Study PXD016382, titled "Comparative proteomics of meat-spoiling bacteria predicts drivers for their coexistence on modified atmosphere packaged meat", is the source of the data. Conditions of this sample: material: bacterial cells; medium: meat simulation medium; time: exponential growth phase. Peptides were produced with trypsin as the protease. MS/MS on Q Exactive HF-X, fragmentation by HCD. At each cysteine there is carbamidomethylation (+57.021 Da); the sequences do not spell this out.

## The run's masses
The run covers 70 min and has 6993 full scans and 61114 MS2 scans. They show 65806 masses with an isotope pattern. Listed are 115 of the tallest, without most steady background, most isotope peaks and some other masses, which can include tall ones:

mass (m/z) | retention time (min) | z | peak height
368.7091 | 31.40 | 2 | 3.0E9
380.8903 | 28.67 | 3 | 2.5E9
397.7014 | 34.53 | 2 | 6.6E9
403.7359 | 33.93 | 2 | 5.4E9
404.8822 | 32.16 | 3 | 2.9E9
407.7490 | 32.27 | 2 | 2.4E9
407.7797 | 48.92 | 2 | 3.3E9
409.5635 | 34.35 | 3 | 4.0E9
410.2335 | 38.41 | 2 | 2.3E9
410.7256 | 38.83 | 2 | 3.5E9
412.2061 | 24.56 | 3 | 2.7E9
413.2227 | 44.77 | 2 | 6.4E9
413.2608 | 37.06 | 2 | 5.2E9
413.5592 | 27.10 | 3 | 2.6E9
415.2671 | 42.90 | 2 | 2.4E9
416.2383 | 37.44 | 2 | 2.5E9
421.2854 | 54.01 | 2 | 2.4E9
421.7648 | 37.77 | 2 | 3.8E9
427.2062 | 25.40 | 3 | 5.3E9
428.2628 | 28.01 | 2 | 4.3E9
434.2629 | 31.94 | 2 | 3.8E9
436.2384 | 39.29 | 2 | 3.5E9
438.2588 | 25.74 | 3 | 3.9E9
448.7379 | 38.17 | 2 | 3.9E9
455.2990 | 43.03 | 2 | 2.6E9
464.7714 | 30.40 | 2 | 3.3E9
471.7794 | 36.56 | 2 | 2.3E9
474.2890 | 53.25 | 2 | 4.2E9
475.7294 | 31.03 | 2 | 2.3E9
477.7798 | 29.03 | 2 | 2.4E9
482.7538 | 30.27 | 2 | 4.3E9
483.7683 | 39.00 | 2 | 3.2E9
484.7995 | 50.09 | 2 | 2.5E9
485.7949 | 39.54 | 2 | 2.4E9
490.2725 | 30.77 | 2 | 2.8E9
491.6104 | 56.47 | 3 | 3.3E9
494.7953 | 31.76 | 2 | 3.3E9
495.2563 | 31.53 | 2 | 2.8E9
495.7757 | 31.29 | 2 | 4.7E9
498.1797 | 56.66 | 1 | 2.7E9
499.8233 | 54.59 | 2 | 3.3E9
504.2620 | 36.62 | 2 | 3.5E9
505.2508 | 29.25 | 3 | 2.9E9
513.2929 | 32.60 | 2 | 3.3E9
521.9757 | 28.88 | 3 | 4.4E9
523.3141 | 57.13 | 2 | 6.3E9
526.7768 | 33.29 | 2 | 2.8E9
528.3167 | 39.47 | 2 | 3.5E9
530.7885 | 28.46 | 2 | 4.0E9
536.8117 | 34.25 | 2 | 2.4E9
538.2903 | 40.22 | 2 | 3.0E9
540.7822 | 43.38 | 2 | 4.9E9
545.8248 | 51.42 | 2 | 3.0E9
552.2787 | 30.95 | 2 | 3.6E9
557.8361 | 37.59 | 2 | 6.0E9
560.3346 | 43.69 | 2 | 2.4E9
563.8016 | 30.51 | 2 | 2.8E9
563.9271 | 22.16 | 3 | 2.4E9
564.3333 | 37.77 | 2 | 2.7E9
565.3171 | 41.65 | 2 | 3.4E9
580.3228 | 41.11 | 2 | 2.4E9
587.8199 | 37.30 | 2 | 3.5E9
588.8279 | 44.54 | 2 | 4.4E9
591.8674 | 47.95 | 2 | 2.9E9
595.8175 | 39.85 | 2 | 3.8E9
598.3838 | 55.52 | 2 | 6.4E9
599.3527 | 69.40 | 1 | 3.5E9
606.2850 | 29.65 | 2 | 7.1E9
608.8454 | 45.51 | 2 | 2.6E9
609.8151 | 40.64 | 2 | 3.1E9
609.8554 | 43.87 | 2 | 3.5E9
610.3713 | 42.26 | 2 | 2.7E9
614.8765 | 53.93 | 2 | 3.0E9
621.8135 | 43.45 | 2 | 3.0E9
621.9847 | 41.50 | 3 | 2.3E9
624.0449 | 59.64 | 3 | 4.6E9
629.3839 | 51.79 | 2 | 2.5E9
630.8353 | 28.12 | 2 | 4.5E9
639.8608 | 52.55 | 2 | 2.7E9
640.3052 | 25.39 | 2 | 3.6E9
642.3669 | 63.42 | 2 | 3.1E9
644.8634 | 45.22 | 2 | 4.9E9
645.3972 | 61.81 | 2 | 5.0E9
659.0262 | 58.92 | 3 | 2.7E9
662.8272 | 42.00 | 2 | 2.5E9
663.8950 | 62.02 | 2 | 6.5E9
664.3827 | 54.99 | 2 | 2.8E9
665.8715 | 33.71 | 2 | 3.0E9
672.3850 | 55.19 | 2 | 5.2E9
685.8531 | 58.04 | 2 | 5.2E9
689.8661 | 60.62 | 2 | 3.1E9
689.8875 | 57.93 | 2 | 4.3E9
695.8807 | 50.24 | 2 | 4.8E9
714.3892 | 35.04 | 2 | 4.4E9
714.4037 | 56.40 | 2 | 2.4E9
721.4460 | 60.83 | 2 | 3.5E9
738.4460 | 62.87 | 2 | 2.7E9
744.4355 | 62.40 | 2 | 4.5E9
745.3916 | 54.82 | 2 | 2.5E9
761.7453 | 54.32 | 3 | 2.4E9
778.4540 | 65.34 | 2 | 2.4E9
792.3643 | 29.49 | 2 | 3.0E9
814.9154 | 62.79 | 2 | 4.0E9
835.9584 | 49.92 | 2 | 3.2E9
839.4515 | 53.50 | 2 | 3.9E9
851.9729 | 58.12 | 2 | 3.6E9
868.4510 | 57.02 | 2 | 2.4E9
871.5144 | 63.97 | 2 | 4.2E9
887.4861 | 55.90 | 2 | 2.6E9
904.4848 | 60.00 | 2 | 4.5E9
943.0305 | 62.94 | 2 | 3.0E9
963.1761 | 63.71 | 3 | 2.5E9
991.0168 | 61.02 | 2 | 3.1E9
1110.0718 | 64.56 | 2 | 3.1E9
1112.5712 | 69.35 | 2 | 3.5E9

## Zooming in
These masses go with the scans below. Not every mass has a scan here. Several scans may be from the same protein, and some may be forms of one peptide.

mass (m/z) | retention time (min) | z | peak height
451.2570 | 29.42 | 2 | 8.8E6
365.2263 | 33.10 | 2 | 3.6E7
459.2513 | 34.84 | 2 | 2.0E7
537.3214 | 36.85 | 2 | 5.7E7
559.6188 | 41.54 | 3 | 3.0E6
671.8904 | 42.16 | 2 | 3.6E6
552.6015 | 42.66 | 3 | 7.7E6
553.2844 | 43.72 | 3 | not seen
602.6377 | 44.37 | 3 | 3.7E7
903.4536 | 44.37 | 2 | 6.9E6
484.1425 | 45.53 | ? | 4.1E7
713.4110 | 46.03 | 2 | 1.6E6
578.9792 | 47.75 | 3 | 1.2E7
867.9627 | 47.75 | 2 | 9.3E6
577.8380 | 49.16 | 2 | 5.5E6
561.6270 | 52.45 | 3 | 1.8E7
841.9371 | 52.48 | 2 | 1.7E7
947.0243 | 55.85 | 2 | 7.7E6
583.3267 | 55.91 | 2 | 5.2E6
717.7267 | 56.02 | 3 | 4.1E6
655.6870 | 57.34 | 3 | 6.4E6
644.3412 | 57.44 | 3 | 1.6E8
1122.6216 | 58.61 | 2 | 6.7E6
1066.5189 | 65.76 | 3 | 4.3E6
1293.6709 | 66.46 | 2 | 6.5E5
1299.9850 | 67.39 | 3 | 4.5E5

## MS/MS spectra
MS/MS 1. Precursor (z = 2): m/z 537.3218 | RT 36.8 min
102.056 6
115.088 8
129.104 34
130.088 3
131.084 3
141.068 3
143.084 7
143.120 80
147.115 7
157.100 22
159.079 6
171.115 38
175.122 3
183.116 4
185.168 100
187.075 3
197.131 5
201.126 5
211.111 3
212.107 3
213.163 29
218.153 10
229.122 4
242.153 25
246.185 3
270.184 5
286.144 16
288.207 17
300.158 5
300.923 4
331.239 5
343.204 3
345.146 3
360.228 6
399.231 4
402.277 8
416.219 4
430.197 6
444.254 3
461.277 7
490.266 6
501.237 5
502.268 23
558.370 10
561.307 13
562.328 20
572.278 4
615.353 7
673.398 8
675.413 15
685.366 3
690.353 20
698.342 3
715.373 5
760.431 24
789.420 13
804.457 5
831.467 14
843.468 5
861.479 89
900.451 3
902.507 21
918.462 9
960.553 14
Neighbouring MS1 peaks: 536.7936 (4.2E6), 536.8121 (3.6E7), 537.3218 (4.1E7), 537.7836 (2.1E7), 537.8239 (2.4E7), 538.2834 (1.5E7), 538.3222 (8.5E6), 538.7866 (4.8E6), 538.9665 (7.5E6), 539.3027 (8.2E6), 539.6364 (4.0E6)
Candidates, best first:
  IVGEITTNVK 99%
Protein: tRNA (Adenosine(37)-N6)-threonylcarbamoyltransferase complex dimerization subunit type 1 TsaB (tsaB, A0A2R7ZWK3)
Fragment ions: 147.115 (y1); 246.185 (y2); 360.228 (y3); 461.277 (y4); 562.328 (y5); 675.413 (y6); 804.457 (y7); 861.479 (y8); 960.553 (y9); 213.163 (b2); 270.184 (b3); 399.231 (b4); 129.104 (y1-H2O); 130.088 (y1-NH3); 343.204 (y3-NH3); 444.254 (y4-NH3); 843.468 (y8-H2O); 185.168 (a2); 286.144 (int(VGE)); 300.158 (int(GEI)); 416.219 (int(TTNV)); 102.056 (immonium E)
Further peaks fit a co-eluting peptide: GIAASDGVAIAK, 2+, precursor 536.81. Ions: 171.115 (b2); 218.153 (y2); 242.153 (b3); 331.239 (y3); 402.277 (y4); 558.370 (y6); 572.278 (b7); 673.398 (y7); 760.431 (y8); 831.467 (y9); 902.507 (y10)

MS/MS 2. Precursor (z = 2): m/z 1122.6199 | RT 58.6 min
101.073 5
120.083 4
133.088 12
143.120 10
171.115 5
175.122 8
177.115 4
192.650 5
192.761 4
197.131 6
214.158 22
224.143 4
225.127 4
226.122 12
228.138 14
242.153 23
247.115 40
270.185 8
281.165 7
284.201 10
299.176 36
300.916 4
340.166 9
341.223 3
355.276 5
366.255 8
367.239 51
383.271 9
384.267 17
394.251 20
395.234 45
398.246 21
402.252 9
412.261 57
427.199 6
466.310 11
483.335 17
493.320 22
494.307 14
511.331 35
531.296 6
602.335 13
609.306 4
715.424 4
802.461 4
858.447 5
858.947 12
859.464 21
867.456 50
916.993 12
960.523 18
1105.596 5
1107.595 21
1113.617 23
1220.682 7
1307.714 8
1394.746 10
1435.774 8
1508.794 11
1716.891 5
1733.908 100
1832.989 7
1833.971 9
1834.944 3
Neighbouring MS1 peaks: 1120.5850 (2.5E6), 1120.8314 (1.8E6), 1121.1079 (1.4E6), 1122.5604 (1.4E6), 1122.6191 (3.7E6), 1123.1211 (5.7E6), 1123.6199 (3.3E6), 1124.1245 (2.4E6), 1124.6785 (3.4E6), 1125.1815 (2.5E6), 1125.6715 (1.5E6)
Candidates, best first:
  QIGIVPQNSSLFTGSIAENLR 99%
Protein: ATP-binding protein (CKN69_07080, A0A7Z8G498)
Fragment ions: 175.122 (y1); 402.252 (y3); 531.296 (y4); 602.335 (y5); 715.424 (y6); 802.461 (y7); 960.523 (y9); 1107.595 (y10); 1220.682 (y11); 1307.714 (y12); 1394.746 (y13); 1508.794 (y14); 1733.908 (y16); 867.456 (y16^2); 1832.989 (y17); 916.993 (y17^2); 242.153 (b2); 299.176 (b3); 412.261 (b4); 511.331 (b5); 1716.891 (y16-NH3); 858.447 (y16-H2O^2); 858.947 (y16-NH3^2); 224.143 (b2-H2O); 225.127 (b2-NH3); 281.165 (b3-H2O); 394.251 (b4-H2O); 395.234 (b4-NH3); 493.320 (b5-H2O); 494.307 (b5-NH3); 101.073 (a1); 214.158 (a2); 384.267 (a4); 483.335 (a5); 1113.617 (p-H2O^2); 143.120 (int(IG-CO)); 171.115 (int(IG)); 197.131 (int(VP)); 226.122 (int(PQ)); 228.138 (int(NL)); 270.185 (int(GIV)); 284.201 (int(IGI)); 340.166 (int(PQN)); 367.239 (int(GIVP)); 383.271 (int(IGIV)); 427.199 (int(PQNS)); 120.083 (immonium F)

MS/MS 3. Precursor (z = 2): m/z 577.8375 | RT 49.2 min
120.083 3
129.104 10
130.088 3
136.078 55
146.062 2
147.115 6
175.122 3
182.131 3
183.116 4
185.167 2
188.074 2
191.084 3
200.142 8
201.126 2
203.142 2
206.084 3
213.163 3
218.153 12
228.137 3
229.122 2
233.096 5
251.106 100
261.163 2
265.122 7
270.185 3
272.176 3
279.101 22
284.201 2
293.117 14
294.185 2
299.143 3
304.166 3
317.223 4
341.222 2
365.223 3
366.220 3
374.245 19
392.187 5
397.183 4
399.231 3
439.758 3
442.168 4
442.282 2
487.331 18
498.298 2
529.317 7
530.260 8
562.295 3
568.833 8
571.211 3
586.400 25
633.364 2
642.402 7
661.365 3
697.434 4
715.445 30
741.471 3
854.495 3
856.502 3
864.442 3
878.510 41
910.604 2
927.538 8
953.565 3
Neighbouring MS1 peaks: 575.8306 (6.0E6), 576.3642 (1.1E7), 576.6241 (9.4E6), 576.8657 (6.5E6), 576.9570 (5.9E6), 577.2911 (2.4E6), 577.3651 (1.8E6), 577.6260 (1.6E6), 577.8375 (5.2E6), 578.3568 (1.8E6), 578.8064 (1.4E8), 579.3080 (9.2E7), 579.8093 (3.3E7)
Candidates, best first:
  QVADVLSGIPR 90%
Protein: CoA-disulfide reductase (CKN69_03535, A0A7Z8CZW8)
Fragment ions: 175.122 (y1); 272.176 (y2); 442.282 (y4); 529.317 (y5); 642.402 (y6); 741.471 (y7); 856.502 (y8); 927.538 (y9); 228.137 (b2); 200.142 (a2); 568.833 (p-H2O^2)
Further peaks fit a co-eluting peptide: DYYEVLGVAK, 2+, precursor 578.81. Ions: 147.115 (y1); 218.153 (y2); 279.101 (b2); 317.223 (y3); 374.245 (y4); 442.168 (b3); 487.331 (y5); 571.211 (b4); 586.400 (y6); 715.445 (y7); 878.510 (y8)

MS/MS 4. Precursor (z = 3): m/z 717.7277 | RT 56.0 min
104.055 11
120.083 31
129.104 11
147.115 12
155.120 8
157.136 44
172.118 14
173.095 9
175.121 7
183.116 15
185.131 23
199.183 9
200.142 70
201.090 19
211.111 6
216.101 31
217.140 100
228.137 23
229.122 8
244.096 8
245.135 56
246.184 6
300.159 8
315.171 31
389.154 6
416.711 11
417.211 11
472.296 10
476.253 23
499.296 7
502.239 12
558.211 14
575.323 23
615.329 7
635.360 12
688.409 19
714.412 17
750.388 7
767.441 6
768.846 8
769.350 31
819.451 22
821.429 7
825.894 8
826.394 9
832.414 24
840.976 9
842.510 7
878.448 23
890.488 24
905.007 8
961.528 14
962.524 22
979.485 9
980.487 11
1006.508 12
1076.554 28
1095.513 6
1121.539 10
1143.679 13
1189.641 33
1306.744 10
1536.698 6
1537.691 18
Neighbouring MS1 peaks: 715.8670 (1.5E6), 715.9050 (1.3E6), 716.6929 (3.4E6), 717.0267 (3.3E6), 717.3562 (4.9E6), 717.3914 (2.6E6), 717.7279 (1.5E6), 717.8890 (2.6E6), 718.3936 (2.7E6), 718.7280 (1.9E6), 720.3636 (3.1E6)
Candidates, best first:
  NLDGAFNLYSTIKPEEIVK 99%
Protein: CoA-disulfide reductase (CKN69_03535, A0A7Z8CZW8)
Fragment ions: 147.115 (y1); 246.184 (y2); 714.412 (y6); 842.510 (y7); 1143.679 (y10); 1306.744 (y11); 767.441 (y13^2); 840.976 (y14^2); 905.007 (y16^2); 962.524 (y17^2); 228.137 (b2); 129.104 (y1-H2O); 211.111 (b2-NH3); 200.142 (a2); 315.171 (a3); 244.096 (int(DGA)); 120.083 (immonium F)

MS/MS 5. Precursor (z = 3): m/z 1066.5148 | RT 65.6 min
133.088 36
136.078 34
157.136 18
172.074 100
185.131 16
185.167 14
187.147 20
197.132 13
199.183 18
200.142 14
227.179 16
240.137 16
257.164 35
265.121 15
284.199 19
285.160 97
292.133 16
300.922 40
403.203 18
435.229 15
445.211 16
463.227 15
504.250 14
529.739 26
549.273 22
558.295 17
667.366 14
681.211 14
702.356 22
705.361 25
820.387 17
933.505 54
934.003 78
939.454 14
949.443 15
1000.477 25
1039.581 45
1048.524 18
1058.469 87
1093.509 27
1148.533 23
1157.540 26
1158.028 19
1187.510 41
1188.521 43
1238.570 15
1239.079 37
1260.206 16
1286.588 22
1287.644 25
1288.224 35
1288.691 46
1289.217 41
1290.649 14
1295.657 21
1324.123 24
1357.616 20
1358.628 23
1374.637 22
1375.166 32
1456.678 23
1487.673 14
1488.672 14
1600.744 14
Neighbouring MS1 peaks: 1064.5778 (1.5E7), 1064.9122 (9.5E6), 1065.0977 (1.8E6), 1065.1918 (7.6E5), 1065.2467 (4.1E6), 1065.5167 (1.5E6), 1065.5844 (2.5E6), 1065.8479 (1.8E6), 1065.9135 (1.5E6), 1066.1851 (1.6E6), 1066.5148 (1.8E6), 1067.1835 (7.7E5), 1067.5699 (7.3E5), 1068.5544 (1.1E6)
Candidates, best first:
  GNIYTGLYQWVN[Deamidated]GELEAVEPETHCSAEK selected as M+2 90%
Protein: tRNA (Adenosine(37)-N6)-threonylcarbamoyltransferase complex dimerization subunit type 1 TsaB (tsaB, A0A2R7ZWK3)
Fragment ions: 1058.469 (y9); 529.739 (y9^2); 1187.510 (y10); 1286.588 (y11); 1357.616 (y12); 1000.477 (y18^2); 1093.509 (y19^2); 1157.540 (y20^2); 1239.079 (y21^2); 1324.123 (y23^2); 1374.637 (y24^2); 172.074 (b2); 285.160 (b3); 549.273 (b5); 1295.657 (b11); 1148.533 (y20-H2O^2); 702.356 (b7-NH3); 257.164 (a3); 435.229 (int(IYTG)); 136.078 (immonium Y); 1188.521 (y10 isotope); 1358.628 (y12 isotope)

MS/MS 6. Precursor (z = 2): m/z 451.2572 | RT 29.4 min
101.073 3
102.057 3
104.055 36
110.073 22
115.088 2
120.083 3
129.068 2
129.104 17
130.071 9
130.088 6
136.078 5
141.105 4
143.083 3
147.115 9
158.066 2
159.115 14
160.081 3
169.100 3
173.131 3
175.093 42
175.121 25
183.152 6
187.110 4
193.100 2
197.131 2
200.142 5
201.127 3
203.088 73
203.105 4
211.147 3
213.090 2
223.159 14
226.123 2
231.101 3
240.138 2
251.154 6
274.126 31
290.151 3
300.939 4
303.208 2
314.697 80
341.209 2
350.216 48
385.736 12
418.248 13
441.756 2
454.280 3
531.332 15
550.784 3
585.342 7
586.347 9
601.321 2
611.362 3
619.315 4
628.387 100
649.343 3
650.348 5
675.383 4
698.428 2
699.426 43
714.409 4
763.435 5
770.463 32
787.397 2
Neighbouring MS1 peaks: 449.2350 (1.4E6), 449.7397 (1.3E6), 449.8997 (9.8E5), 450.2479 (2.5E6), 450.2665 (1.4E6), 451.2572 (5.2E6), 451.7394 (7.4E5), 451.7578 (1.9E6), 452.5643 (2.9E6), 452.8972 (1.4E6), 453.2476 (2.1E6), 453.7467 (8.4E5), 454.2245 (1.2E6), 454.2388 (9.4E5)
Candidates, best first:
  MAAPLKDR 99%
Protein: tRNA (Adenosine(37)-N6)-threonylcarbamoyltransferase complex dimerization subunit type 1 TsaB (tsaB, A0A2R7ZWK3)
Fragment ions: 175.121 (y1); 290.151 (y2); 418.248 (y3); 531.332 (y4); 628.387 (y5); 314.697 (y5^2); 699.426 (y6); 350.216 (y6^2); 770.463 (y7); 385.736 (y7^2); 203.088 (b2); 274.126 (b3); 611.362 (y5-NH3); 341.209 (y6-H2O^2); 175.093 (a2); 115.088 (int(AA-CO)); 141.105 (int(AP-CO)); 143.083 (int(AA)); 169.100 (int(AP)); 183.152 (int(PL-CO)); 211.147 (int(PL)); 240.138 (int(AAP)); 104.055 (immonium M)

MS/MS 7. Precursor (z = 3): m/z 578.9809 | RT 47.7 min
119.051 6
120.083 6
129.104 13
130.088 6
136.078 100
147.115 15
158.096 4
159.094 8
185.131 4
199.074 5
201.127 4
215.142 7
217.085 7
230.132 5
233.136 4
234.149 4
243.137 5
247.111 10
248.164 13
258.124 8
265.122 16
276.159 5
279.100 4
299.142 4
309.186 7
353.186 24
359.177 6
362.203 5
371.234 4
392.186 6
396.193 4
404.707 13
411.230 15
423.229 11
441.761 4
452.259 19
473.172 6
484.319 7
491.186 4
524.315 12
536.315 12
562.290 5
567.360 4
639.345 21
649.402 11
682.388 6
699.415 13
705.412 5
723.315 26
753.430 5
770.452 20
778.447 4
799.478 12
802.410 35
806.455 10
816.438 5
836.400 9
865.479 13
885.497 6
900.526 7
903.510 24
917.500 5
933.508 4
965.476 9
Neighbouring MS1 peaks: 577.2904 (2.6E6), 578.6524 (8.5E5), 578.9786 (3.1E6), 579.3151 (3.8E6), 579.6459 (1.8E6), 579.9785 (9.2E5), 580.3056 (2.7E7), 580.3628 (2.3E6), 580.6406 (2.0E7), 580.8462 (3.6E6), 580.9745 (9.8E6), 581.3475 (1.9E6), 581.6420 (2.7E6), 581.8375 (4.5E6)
Candidates, best first:
  KLEITNAYYDIYTK 99%
Protein: Uncharacterized protein (CKN69_04180, A0A7Z8G6F3)
Fragment ions: 147.115 (y1); 248.164 (y2); 411.230 (y3); 524.315 (y4); 639.345 (y5); 802.410 (y6); 965.476 (y7); 371.234 (b3); 484.319 (b4); 699.415 (b6); 770.452 (b7); 129.104 (y1-H2O); 130.088 (y1-NH3); 234.149 (b4-NH3^2); 567.360 (b5-H2O); 682.388 (b6-NH3); 753.430 (b7-NH3); 215.142 (int(IT)); 243.137 (int(LE)); 247.111 (int(YT-H2O)); 265.122 (int(YT)); 279.100 (int(YD)); 392.186 (int(YDI)); 136.078 (immonium Y)
Further peaks fit a co-eluting peptide: EYSEILFEK, 2+, precursor 579.30. Ions: 276.159 (y2); 423.229 (y3); 536.315 (y4); 649.402 (y5); 778.447 (y6); 865.479 (y7)

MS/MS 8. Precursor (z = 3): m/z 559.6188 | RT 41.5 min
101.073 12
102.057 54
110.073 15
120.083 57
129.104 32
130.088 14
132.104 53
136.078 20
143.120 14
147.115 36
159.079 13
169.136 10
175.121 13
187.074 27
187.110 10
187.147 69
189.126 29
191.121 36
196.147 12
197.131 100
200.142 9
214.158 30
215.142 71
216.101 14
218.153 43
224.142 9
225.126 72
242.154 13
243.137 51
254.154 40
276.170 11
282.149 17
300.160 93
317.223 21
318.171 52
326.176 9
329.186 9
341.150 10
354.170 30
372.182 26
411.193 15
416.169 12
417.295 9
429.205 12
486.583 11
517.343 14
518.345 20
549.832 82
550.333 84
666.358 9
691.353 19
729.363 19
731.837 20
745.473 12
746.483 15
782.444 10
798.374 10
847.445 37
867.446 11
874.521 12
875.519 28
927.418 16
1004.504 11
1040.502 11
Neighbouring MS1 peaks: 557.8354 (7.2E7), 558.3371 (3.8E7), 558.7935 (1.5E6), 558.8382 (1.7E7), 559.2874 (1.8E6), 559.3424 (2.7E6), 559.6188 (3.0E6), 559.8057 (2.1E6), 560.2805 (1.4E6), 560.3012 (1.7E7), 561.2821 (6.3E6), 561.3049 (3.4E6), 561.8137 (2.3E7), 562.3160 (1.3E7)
Candidates, best first:
  AFPNELHSNSSFAVR selected as M+1 60%
  something unlisted 40%
Protein: ATP-binding protein (CKN69_07080, A0A7Z8G498), if the peptide is right
Fragment ions: 175.121 (y1); 666.358 (y6); 867.446 (y8); 1004.504 (y9); 729.363 (y13^2); 486.583 (y13^3); 191.121 (a2); 102.057 (immonium E); 110.073 (immonium H); 120.083 (immonium F)

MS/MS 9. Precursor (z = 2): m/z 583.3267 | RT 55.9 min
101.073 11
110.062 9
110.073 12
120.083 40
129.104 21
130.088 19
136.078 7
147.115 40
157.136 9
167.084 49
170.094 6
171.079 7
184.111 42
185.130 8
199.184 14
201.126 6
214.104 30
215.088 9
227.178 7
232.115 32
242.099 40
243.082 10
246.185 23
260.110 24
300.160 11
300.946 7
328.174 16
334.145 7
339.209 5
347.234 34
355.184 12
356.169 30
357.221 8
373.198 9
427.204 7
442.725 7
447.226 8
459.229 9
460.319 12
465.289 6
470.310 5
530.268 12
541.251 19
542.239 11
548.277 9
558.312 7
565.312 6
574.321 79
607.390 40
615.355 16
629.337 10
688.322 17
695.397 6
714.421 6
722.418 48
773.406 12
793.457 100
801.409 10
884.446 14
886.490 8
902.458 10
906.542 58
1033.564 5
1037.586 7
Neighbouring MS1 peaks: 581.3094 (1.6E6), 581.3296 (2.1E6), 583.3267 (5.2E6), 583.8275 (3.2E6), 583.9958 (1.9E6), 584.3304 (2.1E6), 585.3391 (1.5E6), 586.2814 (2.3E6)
Candidates, best first:
  QMLALGLEYK 65%
  something unlisted 35%
Fragment ions: 147.115 (y1); 722.418 (y6); 793.457 (y7); 906.542 (y8); 1037.586 (y9); 260.110 (b2); 373.198 (b3); 129.104 (y1-H2O); 130.088 (y1-NH3); 242.099 (b2-H2O); 243.082 (b2-NH3); 355.184 (b3-H2O); 356.169 (b3-NH3); 427.204 (b4-NH3); 101.073 (a1); 232.115 (a2); 574.321 (p-H2O^2); 157.136 (int(LA-CO)); 185.130 (int(LA)); 300.160 (int(GLE)); 136.078 (immonium Y)

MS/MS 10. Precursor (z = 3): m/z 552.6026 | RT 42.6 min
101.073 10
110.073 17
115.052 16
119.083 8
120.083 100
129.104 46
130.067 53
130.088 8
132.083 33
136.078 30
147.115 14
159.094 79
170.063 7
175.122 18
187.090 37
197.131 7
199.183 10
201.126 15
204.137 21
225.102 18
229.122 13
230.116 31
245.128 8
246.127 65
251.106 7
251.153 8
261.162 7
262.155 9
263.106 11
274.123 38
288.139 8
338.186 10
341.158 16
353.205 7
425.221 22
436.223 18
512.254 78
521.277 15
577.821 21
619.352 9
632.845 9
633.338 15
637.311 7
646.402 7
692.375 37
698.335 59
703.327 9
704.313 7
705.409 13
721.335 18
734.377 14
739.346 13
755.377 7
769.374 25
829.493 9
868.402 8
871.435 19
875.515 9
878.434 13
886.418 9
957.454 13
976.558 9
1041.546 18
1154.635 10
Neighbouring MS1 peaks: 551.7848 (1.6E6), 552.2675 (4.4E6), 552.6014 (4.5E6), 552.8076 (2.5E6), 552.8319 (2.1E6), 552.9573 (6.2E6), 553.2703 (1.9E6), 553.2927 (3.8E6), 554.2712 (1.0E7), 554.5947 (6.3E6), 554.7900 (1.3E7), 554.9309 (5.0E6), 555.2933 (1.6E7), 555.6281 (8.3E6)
Candidates, best first:
  QIHGDTSFAWSYSR selected as M+1 99%
Protein: Uncharacterized protein (CKN69_04180, A0A7Z8G6F3)
Fragment ions: 175.122 (y1); 262.155 (y2); 425.221 (y3); 512.254 (y4); 698.335 (y5); 769.374 (y6); 739.346 (b7); 886.418 (b8); 957.454 (b9); 245.128 (y2-NH3); 341.158 (y5-NH3^2); 721.335 (b7-H2O); 868.402 (b8-H2O); 101.073 (a1); 246.127 (int(WS-CO)); 251.106 (int(SY)); 251.153 (int(IH)); 274.123 (int(WS)); 110.073 (immonium H); 120.083 (immonium F); 136.078 (immonium Y); 159.094 (immonium W)

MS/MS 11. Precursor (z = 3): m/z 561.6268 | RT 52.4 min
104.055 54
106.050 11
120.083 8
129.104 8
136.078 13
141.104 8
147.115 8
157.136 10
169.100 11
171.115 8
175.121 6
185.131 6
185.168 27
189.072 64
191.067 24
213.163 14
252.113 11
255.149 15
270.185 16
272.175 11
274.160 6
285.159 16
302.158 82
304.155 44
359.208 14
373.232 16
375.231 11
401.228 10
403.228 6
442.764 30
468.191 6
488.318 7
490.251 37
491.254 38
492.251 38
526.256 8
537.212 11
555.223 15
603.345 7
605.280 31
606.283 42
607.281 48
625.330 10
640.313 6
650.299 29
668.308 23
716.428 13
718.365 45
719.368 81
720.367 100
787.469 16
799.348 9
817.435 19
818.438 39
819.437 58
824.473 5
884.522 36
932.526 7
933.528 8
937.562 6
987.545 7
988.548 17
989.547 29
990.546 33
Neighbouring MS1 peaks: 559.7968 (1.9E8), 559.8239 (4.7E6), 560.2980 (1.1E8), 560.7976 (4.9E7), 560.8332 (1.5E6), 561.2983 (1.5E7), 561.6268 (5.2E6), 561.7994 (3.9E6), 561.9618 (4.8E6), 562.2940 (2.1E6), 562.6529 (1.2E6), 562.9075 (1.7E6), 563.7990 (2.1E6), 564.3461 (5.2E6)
Candidates, best first:
  NHSESLMPAIDEVIK 99%
Protein: tRNA (Adenosine(37)-N6)-threonylcarbamoyltransferase complex dimerization subunit type 1 TsaB (tsaB, A0A2R7ZWK3)
Fragment ions: 147.115 (y1); 488.318 (y4); 603.345 (y5); 716.428 (y6); 787.469 (y7); 884.522 (y8); 442.764 (y8^2); 252.113 (b2); 468.191 (b4); 555.223 (b5); 668.308 (b6); 799.348 (b7); 129.104 (y1-H2O); 537.212 (b5-H2O); 650.299 (b6-H2O); 640.313 (a6); 104.055 (immonium M)

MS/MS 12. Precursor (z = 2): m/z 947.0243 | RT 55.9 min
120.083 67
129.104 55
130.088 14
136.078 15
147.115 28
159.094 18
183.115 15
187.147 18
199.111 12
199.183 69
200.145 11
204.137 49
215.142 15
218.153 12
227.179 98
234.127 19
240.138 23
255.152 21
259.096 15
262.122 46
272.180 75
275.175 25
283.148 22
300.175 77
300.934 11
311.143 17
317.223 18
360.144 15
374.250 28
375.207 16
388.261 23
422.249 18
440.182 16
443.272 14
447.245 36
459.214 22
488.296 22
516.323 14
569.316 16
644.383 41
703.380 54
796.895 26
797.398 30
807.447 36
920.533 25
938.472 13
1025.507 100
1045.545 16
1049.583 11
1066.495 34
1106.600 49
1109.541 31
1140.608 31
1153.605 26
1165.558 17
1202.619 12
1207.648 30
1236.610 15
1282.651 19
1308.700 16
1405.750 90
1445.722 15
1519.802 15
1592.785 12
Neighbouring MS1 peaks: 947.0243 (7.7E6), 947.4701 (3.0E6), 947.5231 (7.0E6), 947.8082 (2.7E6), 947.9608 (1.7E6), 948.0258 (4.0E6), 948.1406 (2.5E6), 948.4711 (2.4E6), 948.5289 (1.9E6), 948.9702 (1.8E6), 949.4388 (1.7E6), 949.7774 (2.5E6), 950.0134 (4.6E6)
Candidates, best first:
  LLFNPTTGELYGAQAIGK 99%
Protein: CoA-disulfide reductase (CKN69_03535, A0A7Z8CZW8)
Fragment ions: 147.115 (y1); 204.137 (y2); 317.223 (y3); 388.261 (y4); 516.323 (y5); 644.383 (y7); 807.447 (y8); 920.533 (y9); 1049.583 (y10); 1106.600 (y11); 1207.648 (y12); 1308.700 (y13); 1405.750 (y14); 703.380 (y14^2); 1519.802 (y15); 227.179 (b2); 374.250 (b3); 488.296 (b4); 129.104 (y1-H2O); 130.088 (y1-NH3); 199.183 (a2); 199.111 (int(PT)); 234.127 (int(FN-CO)); 262.122 (int(FN)); 375.207 (int(LFN)); 120.083 (immonium F); 136.078 (immonium Y)

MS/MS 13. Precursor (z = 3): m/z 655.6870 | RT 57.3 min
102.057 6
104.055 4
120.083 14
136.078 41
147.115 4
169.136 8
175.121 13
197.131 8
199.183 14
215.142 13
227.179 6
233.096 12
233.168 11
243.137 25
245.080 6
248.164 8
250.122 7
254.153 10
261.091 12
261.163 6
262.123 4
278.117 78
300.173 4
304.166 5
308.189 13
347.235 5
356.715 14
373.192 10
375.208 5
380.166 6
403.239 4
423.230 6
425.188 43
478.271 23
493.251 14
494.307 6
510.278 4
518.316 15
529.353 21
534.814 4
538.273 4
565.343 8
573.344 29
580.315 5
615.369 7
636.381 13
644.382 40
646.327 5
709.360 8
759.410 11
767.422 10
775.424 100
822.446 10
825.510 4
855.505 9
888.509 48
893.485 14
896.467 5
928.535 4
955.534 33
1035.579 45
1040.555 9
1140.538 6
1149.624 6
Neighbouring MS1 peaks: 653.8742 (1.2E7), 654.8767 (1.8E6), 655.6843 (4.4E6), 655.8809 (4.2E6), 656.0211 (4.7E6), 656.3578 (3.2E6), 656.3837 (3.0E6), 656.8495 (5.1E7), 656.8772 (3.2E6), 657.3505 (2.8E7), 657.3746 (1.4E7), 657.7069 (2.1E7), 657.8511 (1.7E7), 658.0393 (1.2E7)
Candidates, best first:
  APHVLPPIDEEMAAFVTK 90%
Protein: CoA-disulfide reductase (CKN69_03535, A0A7Z8CZW8)
Fragment ions: 147.115 (y1); 248.164 (y2); 347.235 (y3); 494.307 (y4); 565.343 (y5); 636.381 (y6); 767.422 (y7); 896.467 (y8); 1140.538 (y10); 518.316 (b5); 615.369 (b6); 308.189 (b6^2); 356.715 (b7^2); 825.510 (b8); 375.208 (y7-H2O^2); 102.057 (immonium E); 104.055 (immonium M); 120.083 (immonium F)

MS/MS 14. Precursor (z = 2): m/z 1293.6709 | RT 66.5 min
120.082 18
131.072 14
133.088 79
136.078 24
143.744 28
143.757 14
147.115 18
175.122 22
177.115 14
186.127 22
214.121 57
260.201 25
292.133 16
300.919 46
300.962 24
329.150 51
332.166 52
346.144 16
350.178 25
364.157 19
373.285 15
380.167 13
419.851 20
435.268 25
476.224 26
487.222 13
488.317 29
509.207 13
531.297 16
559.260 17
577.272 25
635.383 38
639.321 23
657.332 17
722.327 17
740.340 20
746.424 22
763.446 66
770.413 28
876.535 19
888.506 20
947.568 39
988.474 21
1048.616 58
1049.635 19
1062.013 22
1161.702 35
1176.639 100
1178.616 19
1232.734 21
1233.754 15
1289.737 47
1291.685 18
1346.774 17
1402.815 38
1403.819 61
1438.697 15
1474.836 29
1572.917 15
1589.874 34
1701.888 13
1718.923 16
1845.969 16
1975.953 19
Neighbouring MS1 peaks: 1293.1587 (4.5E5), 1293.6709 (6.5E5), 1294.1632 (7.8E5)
Candidates, best first:
  NVDFTYQQDAGNALTAIQFDLLK selected as M+1 95%
Protein: ATP-binding protein (CKN69_07080, A0A7Z8G498)
Fragment ions: 147.115 (y1); 260.201 (y2); 373.285 (y3); 488.317 (y4); 635.383 (y5); 763.446 (y6); 876.535 (y7); 947.568 (y8); 1048.616 (y9); 1161.702 (y10); 1232.734 (y11); 1346.774 (y12); 1403.819 (y13); 1474.836 (y14); 1589.874 (y15); 1845.969 (y17); 214.121 (b2); 329.150 (b3); 476.224 (b4); 577.272 (b5); 740.340 (b6); 746.424 (y6-NH3); 559.260 (b5-H2O); 722.327 (b6-H2O); 186.127 (a2); 292.133 (int(YQ)); 346.144 (int(DFT-H2O)); 364.157 (int(DFT)); 120.082 (immonium F); 136.078 (immonium Y)

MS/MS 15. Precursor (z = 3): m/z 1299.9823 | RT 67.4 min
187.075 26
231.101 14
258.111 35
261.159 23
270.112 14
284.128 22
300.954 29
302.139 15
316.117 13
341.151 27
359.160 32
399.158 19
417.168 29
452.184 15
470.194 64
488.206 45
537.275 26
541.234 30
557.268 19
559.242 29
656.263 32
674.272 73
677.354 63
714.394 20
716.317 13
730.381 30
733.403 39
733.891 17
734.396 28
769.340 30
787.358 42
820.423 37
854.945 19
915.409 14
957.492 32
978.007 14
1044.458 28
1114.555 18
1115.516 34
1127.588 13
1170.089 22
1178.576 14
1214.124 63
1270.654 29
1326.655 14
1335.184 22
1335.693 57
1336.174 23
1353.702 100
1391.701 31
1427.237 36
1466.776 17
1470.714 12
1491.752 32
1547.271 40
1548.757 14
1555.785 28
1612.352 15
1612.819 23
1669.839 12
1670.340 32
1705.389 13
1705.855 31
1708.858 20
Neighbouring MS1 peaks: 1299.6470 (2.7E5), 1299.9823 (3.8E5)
Candidates, best first:
  ADATEADIQEALEIAQSADFVNQLPEGIHSPVFEGGK selected as M+1 99%
Protein: ATP-binding protein (CKN69_07080, A0A7Z8G498)
Fragment ions: 261.159 (y3); 537.275 (y5); 733.403 (y7); 820.423 (y8); 957.492 (y9); 1127.588 (y11); 1353.702 (y13); 677.354 (y13^2); 1466.776 (y14); 733.891 (y14^2); 1708.858 (y16); 854.945 (y16^2); 978.007 (y18^2); 1114.555 (y21^2); 1178.576 (y22^2); 1214.124 (y23^2); 1270.654 (y24^2); 1335.184 (y25^2); 1391.701 (y26^2); 1427.237 (y27^2); 1491.752 (y28^2); 1555.785 (y29^2); 1612.352 (y30^2); 1669.839 (y31^2); 1705.389 (y32^2); 187.075 (b2); 258.111 (b3); 359.160 (b4); 488.206 (b5); 559.242 (b6); 674.272 (b7); 787.358 (b8); 915.409 (b9); 1044.458 (b10); 1115.516 (b11); 1470.714 (b14); 1335.693 (y13-H2O); 1170.089 (y22-NH3^2); 1326.655 (y25-NH3^2); 1547.271 (y29-NH3^2); 341.151 (b4-H2O); 470.194 (b5-H2O); 541.234 (b6-H2O); 656.263 (b7-H2O); 769.340 (b8-H2O); 231.101 (int(TE)); 284.128 (int(PEG)); 302.139 (int(ATE)); 316.117 (int(EAD)); 417.168 (int(DATE)); 734.396 (y14^2 isotope); 1670.340 (y31^2 isotope)

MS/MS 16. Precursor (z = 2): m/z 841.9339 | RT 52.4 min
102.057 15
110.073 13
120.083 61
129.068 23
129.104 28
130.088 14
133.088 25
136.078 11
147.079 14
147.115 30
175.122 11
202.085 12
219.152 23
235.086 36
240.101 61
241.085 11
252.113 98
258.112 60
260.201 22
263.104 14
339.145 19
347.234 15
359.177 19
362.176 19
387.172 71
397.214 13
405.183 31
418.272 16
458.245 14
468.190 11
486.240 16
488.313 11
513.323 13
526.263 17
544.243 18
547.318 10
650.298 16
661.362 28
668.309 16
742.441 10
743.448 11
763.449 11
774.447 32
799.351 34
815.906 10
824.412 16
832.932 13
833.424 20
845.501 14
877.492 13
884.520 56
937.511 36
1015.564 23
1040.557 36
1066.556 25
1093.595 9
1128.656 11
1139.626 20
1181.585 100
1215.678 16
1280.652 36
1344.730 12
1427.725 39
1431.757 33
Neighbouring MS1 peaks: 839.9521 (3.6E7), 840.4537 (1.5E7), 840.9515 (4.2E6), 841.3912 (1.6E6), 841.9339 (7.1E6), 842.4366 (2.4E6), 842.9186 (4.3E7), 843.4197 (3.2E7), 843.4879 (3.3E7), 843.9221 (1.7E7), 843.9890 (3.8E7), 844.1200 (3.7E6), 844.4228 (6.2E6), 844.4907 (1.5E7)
The same neutral mass as scan 11, in a different charge state and at about the same time. Recurring here: that scan's b2, b4, b6, b7, y1, y4 and y8.
Candidates, best first:
  NHSESLMPAIDEVIK 99%
Protein: tRNA (Adenosine(37)-N6)-threonylcarbamoyltransferase complex dimerization subunit type 1 TsaB (tsaB, A0A2R7ZWK3)
Fragment ions: 147.115 (y1); 260.201 (y2); 488.313 (y4); 884.520 (y8); 1015.564 (y9); 1128.656 (y10); 1215.678 (y11); 1344.730 (y12); 1431.757 (y13); 252.113 (b2); 339.145 (b3); 468.190 (b4); 668.309 (b6); 799.351 (b7); 129.104 (y1-H2O); 130.088 (y1-NH3); 235.086 (b2-NH3); 650.298 (b6-H2O); 832.932 (p-H2O^2); 833.424 (p-NH3^2); 397.214 (int(PAID)); 102.057 (immonium E); 110.073 (immonium H)
Further peaks fit a co-eluting peptide: EQFVDEYLNEASIK, 2+, precursor 842.92. Ions: 258.112 (b2); 347.234 (y3); 405.183 (b3); 418.272 (y4); 547.318 (y5); 661.362 (y6); 774.447 (y7); 937.511 (y8); 1066.556 (y9); 1181.585 (y10); 1280.652 (y11); 1427.725 (y12)

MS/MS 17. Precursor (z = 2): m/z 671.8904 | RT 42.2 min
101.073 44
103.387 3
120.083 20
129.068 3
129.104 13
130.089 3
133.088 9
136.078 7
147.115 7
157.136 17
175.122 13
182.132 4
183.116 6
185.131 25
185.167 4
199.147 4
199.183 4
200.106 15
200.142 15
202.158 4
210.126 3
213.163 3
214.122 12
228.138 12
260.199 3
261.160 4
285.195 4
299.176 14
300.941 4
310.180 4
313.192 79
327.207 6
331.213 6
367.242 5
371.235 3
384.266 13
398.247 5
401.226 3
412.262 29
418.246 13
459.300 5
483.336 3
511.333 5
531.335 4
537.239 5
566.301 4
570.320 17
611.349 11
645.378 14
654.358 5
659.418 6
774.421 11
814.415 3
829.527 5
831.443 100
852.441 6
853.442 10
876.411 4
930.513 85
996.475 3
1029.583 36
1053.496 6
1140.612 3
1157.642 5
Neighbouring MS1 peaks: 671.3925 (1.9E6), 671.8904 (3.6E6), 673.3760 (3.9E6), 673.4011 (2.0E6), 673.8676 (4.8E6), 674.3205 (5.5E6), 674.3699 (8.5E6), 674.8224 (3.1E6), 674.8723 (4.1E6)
Candidates, best first:
  LAQVVGENLSGVR selected as M+1 99%
Protein: ATP-binding protein (CKN69_07080, A0A7Z8G498)
Fragment ions: 175.122 (y1); 331.213 (y3); 418.246 (y4); 531.335 (y5); 645.378 (y6); 774.421 (y7); 831.443 (y8); 930.513 (y9); 1029.583 (y10); 1157.642 (y11); 185.131 (b2); 313.192 (b3); 412.262 (b4); 511.333 (b5); 814.415 (y8-NH3); 1140.612 (y11-NH3); 570.320 (y11-H2O^2); 157.136 (a2); 285.195 (a3); 384.266 (a4); 483.336 (a5); 199.147 (int(VV)); 200.106 (int(AQ)); 200.142 (int(QV-CO)); 228.138 (int(QV)); 299.176 (int(AQV)); 327.207 (int(QVV)); 398.247 (int(AQVV)); 101.073 (immonium Q)

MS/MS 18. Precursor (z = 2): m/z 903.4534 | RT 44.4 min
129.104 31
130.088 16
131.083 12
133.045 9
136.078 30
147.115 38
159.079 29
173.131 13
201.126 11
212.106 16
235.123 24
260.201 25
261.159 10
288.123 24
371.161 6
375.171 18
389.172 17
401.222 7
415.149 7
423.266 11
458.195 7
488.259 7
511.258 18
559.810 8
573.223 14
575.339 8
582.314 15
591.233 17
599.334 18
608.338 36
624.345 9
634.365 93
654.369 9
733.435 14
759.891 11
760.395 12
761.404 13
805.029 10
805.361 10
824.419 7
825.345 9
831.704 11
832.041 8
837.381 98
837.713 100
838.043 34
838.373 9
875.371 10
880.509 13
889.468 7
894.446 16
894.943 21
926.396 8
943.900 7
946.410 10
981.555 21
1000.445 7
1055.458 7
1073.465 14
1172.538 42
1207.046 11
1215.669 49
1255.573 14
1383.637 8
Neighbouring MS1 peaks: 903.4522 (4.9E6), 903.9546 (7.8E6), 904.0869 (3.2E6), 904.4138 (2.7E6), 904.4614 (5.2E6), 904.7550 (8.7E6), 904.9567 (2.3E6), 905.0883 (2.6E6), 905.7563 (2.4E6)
Candidates, best first:
  SAETSDPHTFVPNYLK 99%
Protein: tRNA (Adenosine(37)-N6)-threonylcarbamoyltransferase complex dimerization subunit type 1 TsaB (tsaB, A0A2R7ZWK3)
Fragment ions: 147.115 (y1); 260.201 (y2); 423.266 (y3); 634.365 (y5); 733.435 (y6); 880.509 (y7); 981.555 (y8); 559.810 (y9^2); 1215.669 (y10); 608.338 (y10^2); 759.891 (y13^2); 824.419 (y14^2); 159.079 (b2); 288.123 (b3); 389.172 (b4); 591.233 (b6); 825.345 (b8); 926.396 (b9); 1073.465 (b10); 1172.538 (b11); 1383.637 (b13); 129.104 (y1-H2O); 130.088 (y1-NH3); 599.334 (y10-H2O^2); 371.161 (b4-H2O); 458.195 (b5-H2O); 573.223 (b6-H2O); 1055.458 (b10-H2O); 131.083 (a2); 894.446 (p-H2O^2); 894.943 (p-NH3^2); 212.106 (int(PN)); 235.123 (int(PH)); 375.171 (int(PNY)); 488.259 (int(PNYL)); 582.314 (int(PHTFV)); 136.078 (immonium Y); 760.395 (y13^2 isotope)

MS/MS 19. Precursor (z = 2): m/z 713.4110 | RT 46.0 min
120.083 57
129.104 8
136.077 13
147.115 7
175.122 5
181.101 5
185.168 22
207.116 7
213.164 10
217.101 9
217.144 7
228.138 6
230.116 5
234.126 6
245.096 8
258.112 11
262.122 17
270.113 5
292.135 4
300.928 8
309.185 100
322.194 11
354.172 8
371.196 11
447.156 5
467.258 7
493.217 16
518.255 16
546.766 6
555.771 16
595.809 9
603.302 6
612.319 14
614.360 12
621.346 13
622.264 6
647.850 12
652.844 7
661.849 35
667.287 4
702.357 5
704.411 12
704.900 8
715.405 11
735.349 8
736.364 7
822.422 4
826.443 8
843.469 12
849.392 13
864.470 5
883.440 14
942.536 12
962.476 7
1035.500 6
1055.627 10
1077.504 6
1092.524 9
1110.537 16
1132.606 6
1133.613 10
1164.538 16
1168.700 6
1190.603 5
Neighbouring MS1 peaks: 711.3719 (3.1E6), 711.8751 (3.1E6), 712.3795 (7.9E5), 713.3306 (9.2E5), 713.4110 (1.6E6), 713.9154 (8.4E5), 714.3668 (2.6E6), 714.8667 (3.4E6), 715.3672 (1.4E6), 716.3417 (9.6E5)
Candidates, best first:
  QELLVQTPEQLK 99%
Protein: CoA-disulfide reductase (CKN69_03535, A0A7Z8CZW8)
Fragment ions: 147.115 (y1); 614.360 (y5); 715.405 (y6); 843.469 (y7); 942.536 (y8); 1055.627 (y9); 1168.700 (y10); 258.112 (b2); 371.196 (b3); 129.104 (y1-H2O); 826.443 (y7-NH3); 354.172 (b3-NH3); 467.258 (b4-NH3); 230.116 (a2); 704.411 (p-H2O^2); 704.900 (p-NH3^2)

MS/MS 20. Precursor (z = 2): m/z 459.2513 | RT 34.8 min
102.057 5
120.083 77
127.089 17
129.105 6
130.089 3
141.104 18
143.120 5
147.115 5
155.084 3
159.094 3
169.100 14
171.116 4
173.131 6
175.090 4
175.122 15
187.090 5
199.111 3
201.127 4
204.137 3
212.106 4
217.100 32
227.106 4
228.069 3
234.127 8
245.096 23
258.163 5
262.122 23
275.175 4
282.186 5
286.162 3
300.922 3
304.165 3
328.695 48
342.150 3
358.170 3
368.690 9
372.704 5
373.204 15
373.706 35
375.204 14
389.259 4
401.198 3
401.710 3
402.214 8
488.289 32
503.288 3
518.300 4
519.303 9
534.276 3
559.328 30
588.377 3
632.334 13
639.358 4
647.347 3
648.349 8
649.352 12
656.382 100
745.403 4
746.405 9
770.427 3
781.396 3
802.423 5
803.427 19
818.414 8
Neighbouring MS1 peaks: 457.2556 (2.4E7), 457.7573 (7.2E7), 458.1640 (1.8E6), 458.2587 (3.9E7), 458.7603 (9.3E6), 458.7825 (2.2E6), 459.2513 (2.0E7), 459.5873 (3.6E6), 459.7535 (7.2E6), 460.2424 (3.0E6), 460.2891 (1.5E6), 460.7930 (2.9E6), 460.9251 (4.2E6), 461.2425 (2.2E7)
Candidates, best first:
  FNPALAER 99%
Protein: Uncharacterized protein (CKN69_04180, A0A7Z8G6F3)
Fragment ions: 175.122 (y1); 304.165 (y2); 375.204 (y3); 488.289 (y4); 559.328 (y5); 656.382 (y6); 328.695 (y6^2); 770.427 (y7); 262.122 (b2); 639.358 (y6-NH3); 245.096 (b2-NH3); 342.150 (b3-NH3); 234.127 (a2); 141.104 (int(PA-CO)); 169.100 (int(PA)); 212.106 (int(NP)); 282.186 (int(PAL)); 102.057 (immonium E); 120.083 (immonium F)

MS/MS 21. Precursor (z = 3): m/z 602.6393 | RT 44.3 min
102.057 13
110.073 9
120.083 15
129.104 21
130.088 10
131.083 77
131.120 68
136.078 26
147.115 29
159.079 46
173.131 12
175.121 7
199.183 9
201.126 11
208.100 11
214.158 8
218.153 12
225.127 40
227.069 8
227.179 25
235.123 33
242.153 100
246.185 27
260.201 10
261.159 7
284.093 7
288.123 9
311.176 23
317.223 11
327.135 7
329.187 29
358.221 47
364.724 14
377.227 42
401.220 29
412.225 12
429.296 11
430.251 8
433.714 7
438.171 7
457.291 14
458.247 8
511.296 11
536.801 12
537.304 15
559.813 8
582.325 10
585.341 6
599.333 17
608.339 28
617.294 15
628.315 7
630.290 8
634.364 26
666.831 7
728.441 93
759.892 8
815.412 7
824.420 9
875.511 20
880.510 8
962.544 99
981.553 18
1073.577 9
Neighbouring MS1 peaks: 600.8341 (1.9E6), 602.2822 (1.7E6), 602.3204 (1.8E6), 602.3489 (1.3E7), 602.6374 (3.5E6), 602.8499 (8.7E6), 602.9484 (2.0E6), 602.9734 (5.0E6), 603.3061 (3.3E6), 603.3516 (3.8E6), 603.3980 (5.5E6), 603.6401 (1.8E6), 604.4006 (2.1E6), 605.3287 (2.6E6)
The same neutral mass as scan 18, in a different charge state and at about the same time. Shared peaks include that scan's y2, y5, y7, y8, y9^2, y10^2, y13^2 and y14^2.
Candidates, best first:
  SAETSDPHTFVPNYLK 99%
Protein: tRNA (Adenosine(37)-N6)-threonylcarbamoyltransferase complex dimerization subunit type 1 TsaB (tsaB, A0A2R7ZWK3)
Fragment ions: 147.115 (y1); 260.201 (y2); 634.364 (y5); 880.510 (y7); 981.553 (y8); 559.813 (y9^2); 608.339 (y10^2); 759.892 (y13^2); 824.420 (y14^2); 159.079 (b2); 288.123 (b3); 129.104 (y1-H2O); 130.088 (y1-NH3); 599.333 (y10-H2O^2); 815.412 (y14-H2O^2); 131.083 (a2); 311.176 (int(VPN)); 458.247 (int(FVPN)); 102.057 (immonium E); 110.073 (immonium H); 120.083 (immonium F); 136.078 (immonium Y)
Further peaks fit a co-eluting peptide: LQSFPSNIVAK, 2+, precursor 602.35. Ions: 218.153 (y2); 242.153 (b2); 317.223 (y3); 329.187 (b3); 728.441 (y7); 875.511 (y8); 962.544 (y9)

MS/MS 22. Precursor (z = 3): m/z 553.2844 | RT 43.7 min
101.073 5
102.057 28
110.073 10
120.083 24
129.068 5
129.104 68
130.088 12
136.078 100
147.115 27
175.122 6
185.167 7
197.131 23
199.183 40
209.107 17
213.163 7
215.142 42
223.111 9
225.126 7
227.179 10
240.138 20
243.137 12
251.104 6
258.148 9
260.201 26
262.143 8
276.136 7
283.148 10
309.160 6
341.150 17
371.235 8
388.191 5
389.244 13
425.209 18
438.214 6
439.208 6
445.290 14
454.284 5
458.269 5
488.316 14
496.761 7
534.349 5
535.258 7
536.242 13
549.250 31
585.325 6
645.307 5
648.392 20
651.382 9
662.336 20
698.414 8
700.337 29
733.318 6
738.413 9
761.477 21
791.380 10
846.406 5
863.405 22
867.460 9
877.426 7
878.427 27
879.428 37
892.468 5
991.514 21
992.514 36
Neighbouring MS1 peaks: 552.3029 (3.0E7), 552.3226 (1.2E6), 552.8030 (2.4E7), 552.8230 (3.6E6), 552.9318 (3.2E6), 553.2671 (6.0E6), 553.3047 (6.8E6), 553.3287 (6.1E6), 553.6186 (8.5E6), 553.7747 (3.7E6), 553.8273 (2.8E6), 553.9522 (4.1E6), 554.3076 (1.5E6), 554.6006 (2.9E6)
Candidates, best first:
  AHPDQLEESYVEKI 99%
Protein: tRNA (Adenosine(37)-N6)-threonylcarbamoyltransferase complex dimerization subunit type 1 TsaB (tsaB, A0A2R7ZWK3)
Fragment ions: 260.201 (y2); 389.244 (y3); 488.316 (y4); 651.382 (y5); 738.413 (y6); 867.460 (y7); 209.107 (b2); 549.250 (b5); 662.336 (b6); 791.380 (b7); 371.235 (y3-H2O); 645.307 (b6-NH3); 341.150 (int(PDQ)); 101.073 (immonium Q); 102.057 (immonium E); 110.073 (immonium H); 136.078 (immonium Y)

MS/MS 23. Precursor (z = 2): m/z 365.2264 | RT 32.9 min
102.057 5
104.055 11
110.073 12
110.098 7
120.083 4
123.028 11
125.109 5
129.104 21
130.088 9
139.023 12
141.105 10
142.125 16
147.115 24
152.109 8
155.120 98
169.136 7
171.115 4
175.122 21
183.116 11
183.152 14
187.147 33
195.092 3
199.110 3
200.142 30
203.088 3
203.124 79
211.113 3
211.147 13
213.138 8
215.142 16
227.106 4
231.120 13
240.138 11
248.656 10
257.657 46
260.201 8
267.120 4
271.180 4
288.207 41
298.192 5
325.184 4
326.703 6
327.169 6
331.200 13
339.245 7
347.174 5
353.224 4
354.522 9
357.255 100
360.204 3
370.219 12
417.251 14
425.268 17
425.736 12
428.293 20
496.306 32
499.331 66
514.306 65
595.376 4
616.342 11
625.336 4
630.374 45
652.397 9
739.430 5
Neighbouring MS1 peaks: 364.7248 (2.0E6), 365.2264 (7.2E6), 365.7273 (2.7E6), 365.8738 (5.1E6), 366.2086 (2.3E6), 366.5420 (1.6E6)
Candidates, best first:
  VMAAPLK 99%
Protein: tRNA (Adenosine(37)-N6)-threonylcarbamoyltransferase complex dimerization subunit type 1 TsaB (tsaB, A0A2R7ZWK3)
Fragment ions: 147.115 (y1); 260.201 (y2); 357.255 (y3); 428.293 (y4); 499.331 (y5); 630.374 (y6); 231.120 (b2); 129.104 (y1-H2O); 130.088 (y1-NH3); 339.245 (y3-H2O); 203.124 (a2); 240.138 (int(AAP)); 353.224 (int(AAPL)); 104.055 (immonium M)
Further peaks fit a co-eluting peptide: NIESGVAHIR, 3+, precursor 365.87. Ions: 175.122 (y1); 288.207 (y2); 425.268 (y3); 496.306 (y4); 595.376 (y5); 652.397 (y6); 739.430 (y7)

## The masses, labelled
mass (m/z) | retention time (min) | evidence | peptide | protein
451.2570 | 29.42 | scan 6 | MAAPLKDR | tsaB
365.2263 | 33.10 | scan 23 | VMAAPLK | tsaB
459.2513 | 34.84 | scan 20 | FNPALAER | Uncharacterized protein (A0A7Z8G6F3)
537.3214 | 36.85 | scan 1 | IVGEITTNVK | tsaB
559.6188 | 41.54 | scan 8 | AFPNELHSNSSFAVR selected as M+1 (uncertain) | ATP-binding protein (A0A7Z8G498), if the peptide is right
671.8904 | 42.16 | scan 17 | LAQVVGENLSGVR selected as M+1 | ATP-binding protein (A0A7Z8G498)
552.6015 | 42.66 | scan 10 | QIHGDTSFAWSYSR selected as M+1 | Uncharacterized protein (A0A7Z8G6F3)
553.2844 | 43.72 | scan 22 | AHPDQLEESYVEKI | tsaB
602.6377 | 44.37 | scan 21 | SAETSDPHTFVPNYLK | tsaB
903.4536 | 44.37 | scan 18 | SAETSDPHTFVPNYLK | tsaB
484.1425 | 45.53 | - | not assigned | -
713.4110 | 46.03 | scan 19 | QELLVQTPEQLK | CoA-disulfide reductase (A0A7Z8CZW8)
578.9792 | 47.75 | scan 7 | KLEITNAYYDIYTK | Uncharacterized protein (A0A7Z8G6F3)
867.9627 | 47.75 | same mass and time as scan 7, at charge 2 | KLEITNAYYDIYTK | Uncharacterized protein (A0A7Z8G6F3)
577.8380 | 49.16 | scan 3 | QVADVLSGIPR | CoA-disulfide reductase (A0A7Z8CZW8)
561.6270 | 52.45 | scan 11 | NHSESLMPAIDEVIK | tsaB
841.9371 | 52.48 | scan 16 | NHSESLMPAIDEVIK | tsaB
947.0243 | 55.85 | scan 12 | LLFNPTTGELYGAQAIGK | CoA-disulfide reductase (A0A7Z8CZW8)
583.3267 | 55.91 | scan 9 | QMLALGLEYK (uncertain) | -
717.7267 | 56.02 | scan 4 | NLDGAFNLYSTIKPEEIVK | CoA-disulfide reductase (A0A7Z8CZW8)
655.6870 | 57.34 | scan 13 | APHVLPPIDEEMAAFVTK | CoA-disulfide reductase (A0A7Z8CZW8)
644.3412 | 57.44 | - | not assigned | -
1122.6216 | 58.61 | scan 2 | QIGIVPQNSSLFTGSIAENLR | ATP-binding protein (A0A7Z8G498)
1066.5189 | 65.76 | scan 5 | GNIYTGLYQWVN[Deamidated]GELEAVEPETHCSAEK selected as M+2 | tsaB
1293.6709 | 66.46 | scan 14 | NVDFTYQQDAGNALTAIQFDLLK selected as M+1 | ATP-binding protein (A0A7Z8G498)
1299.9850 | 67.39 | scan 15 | ADATEADIQEALEIAQSADFVNQLPEGIHSPVFEGGK selected as M+1 | ATP-binding protein (A0A7Z8G498)

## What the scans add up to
- Scans 1, 5, 6, 11, 16, 18, 21, 22 and 23: 7 peptides of tRNA (Adenosine(37)-N6)-threonylcarbamoyltransferase complex dimerization subunit type 1 TsaB (tsaB, A0A2R7ZWK3). These scans cover residues 23-32, 34-48, 119-146, 180-188, 201-216 and 227-240 of its 240 residues.
- Scans 2, 14, 15 and 17: 4 peptides of ATP-binding protein (CKN69_07080, A0A7Z8G498). These scans cover residues 191-203, 341-363, 413-433 and 437-473 of its 583 residues. Scan 8 may belong here too.
- Scans 3, 4, 12, 13 and 19: 5 peptides of CoA-disulfide reductase (CKN69_03535, A0A7Z8CZW8). These scans cover residues 56-67, 181-198, 307-317, 376-393 and 531-549 of its 549 residues.
- Scans 7, 10 and 20: 3 peptides of Uncharacterized protein (CKN69_04180, A0A7Z8G6F3). These scans cover residues 57-70, 235-242 and 479-492 of its 501 residues.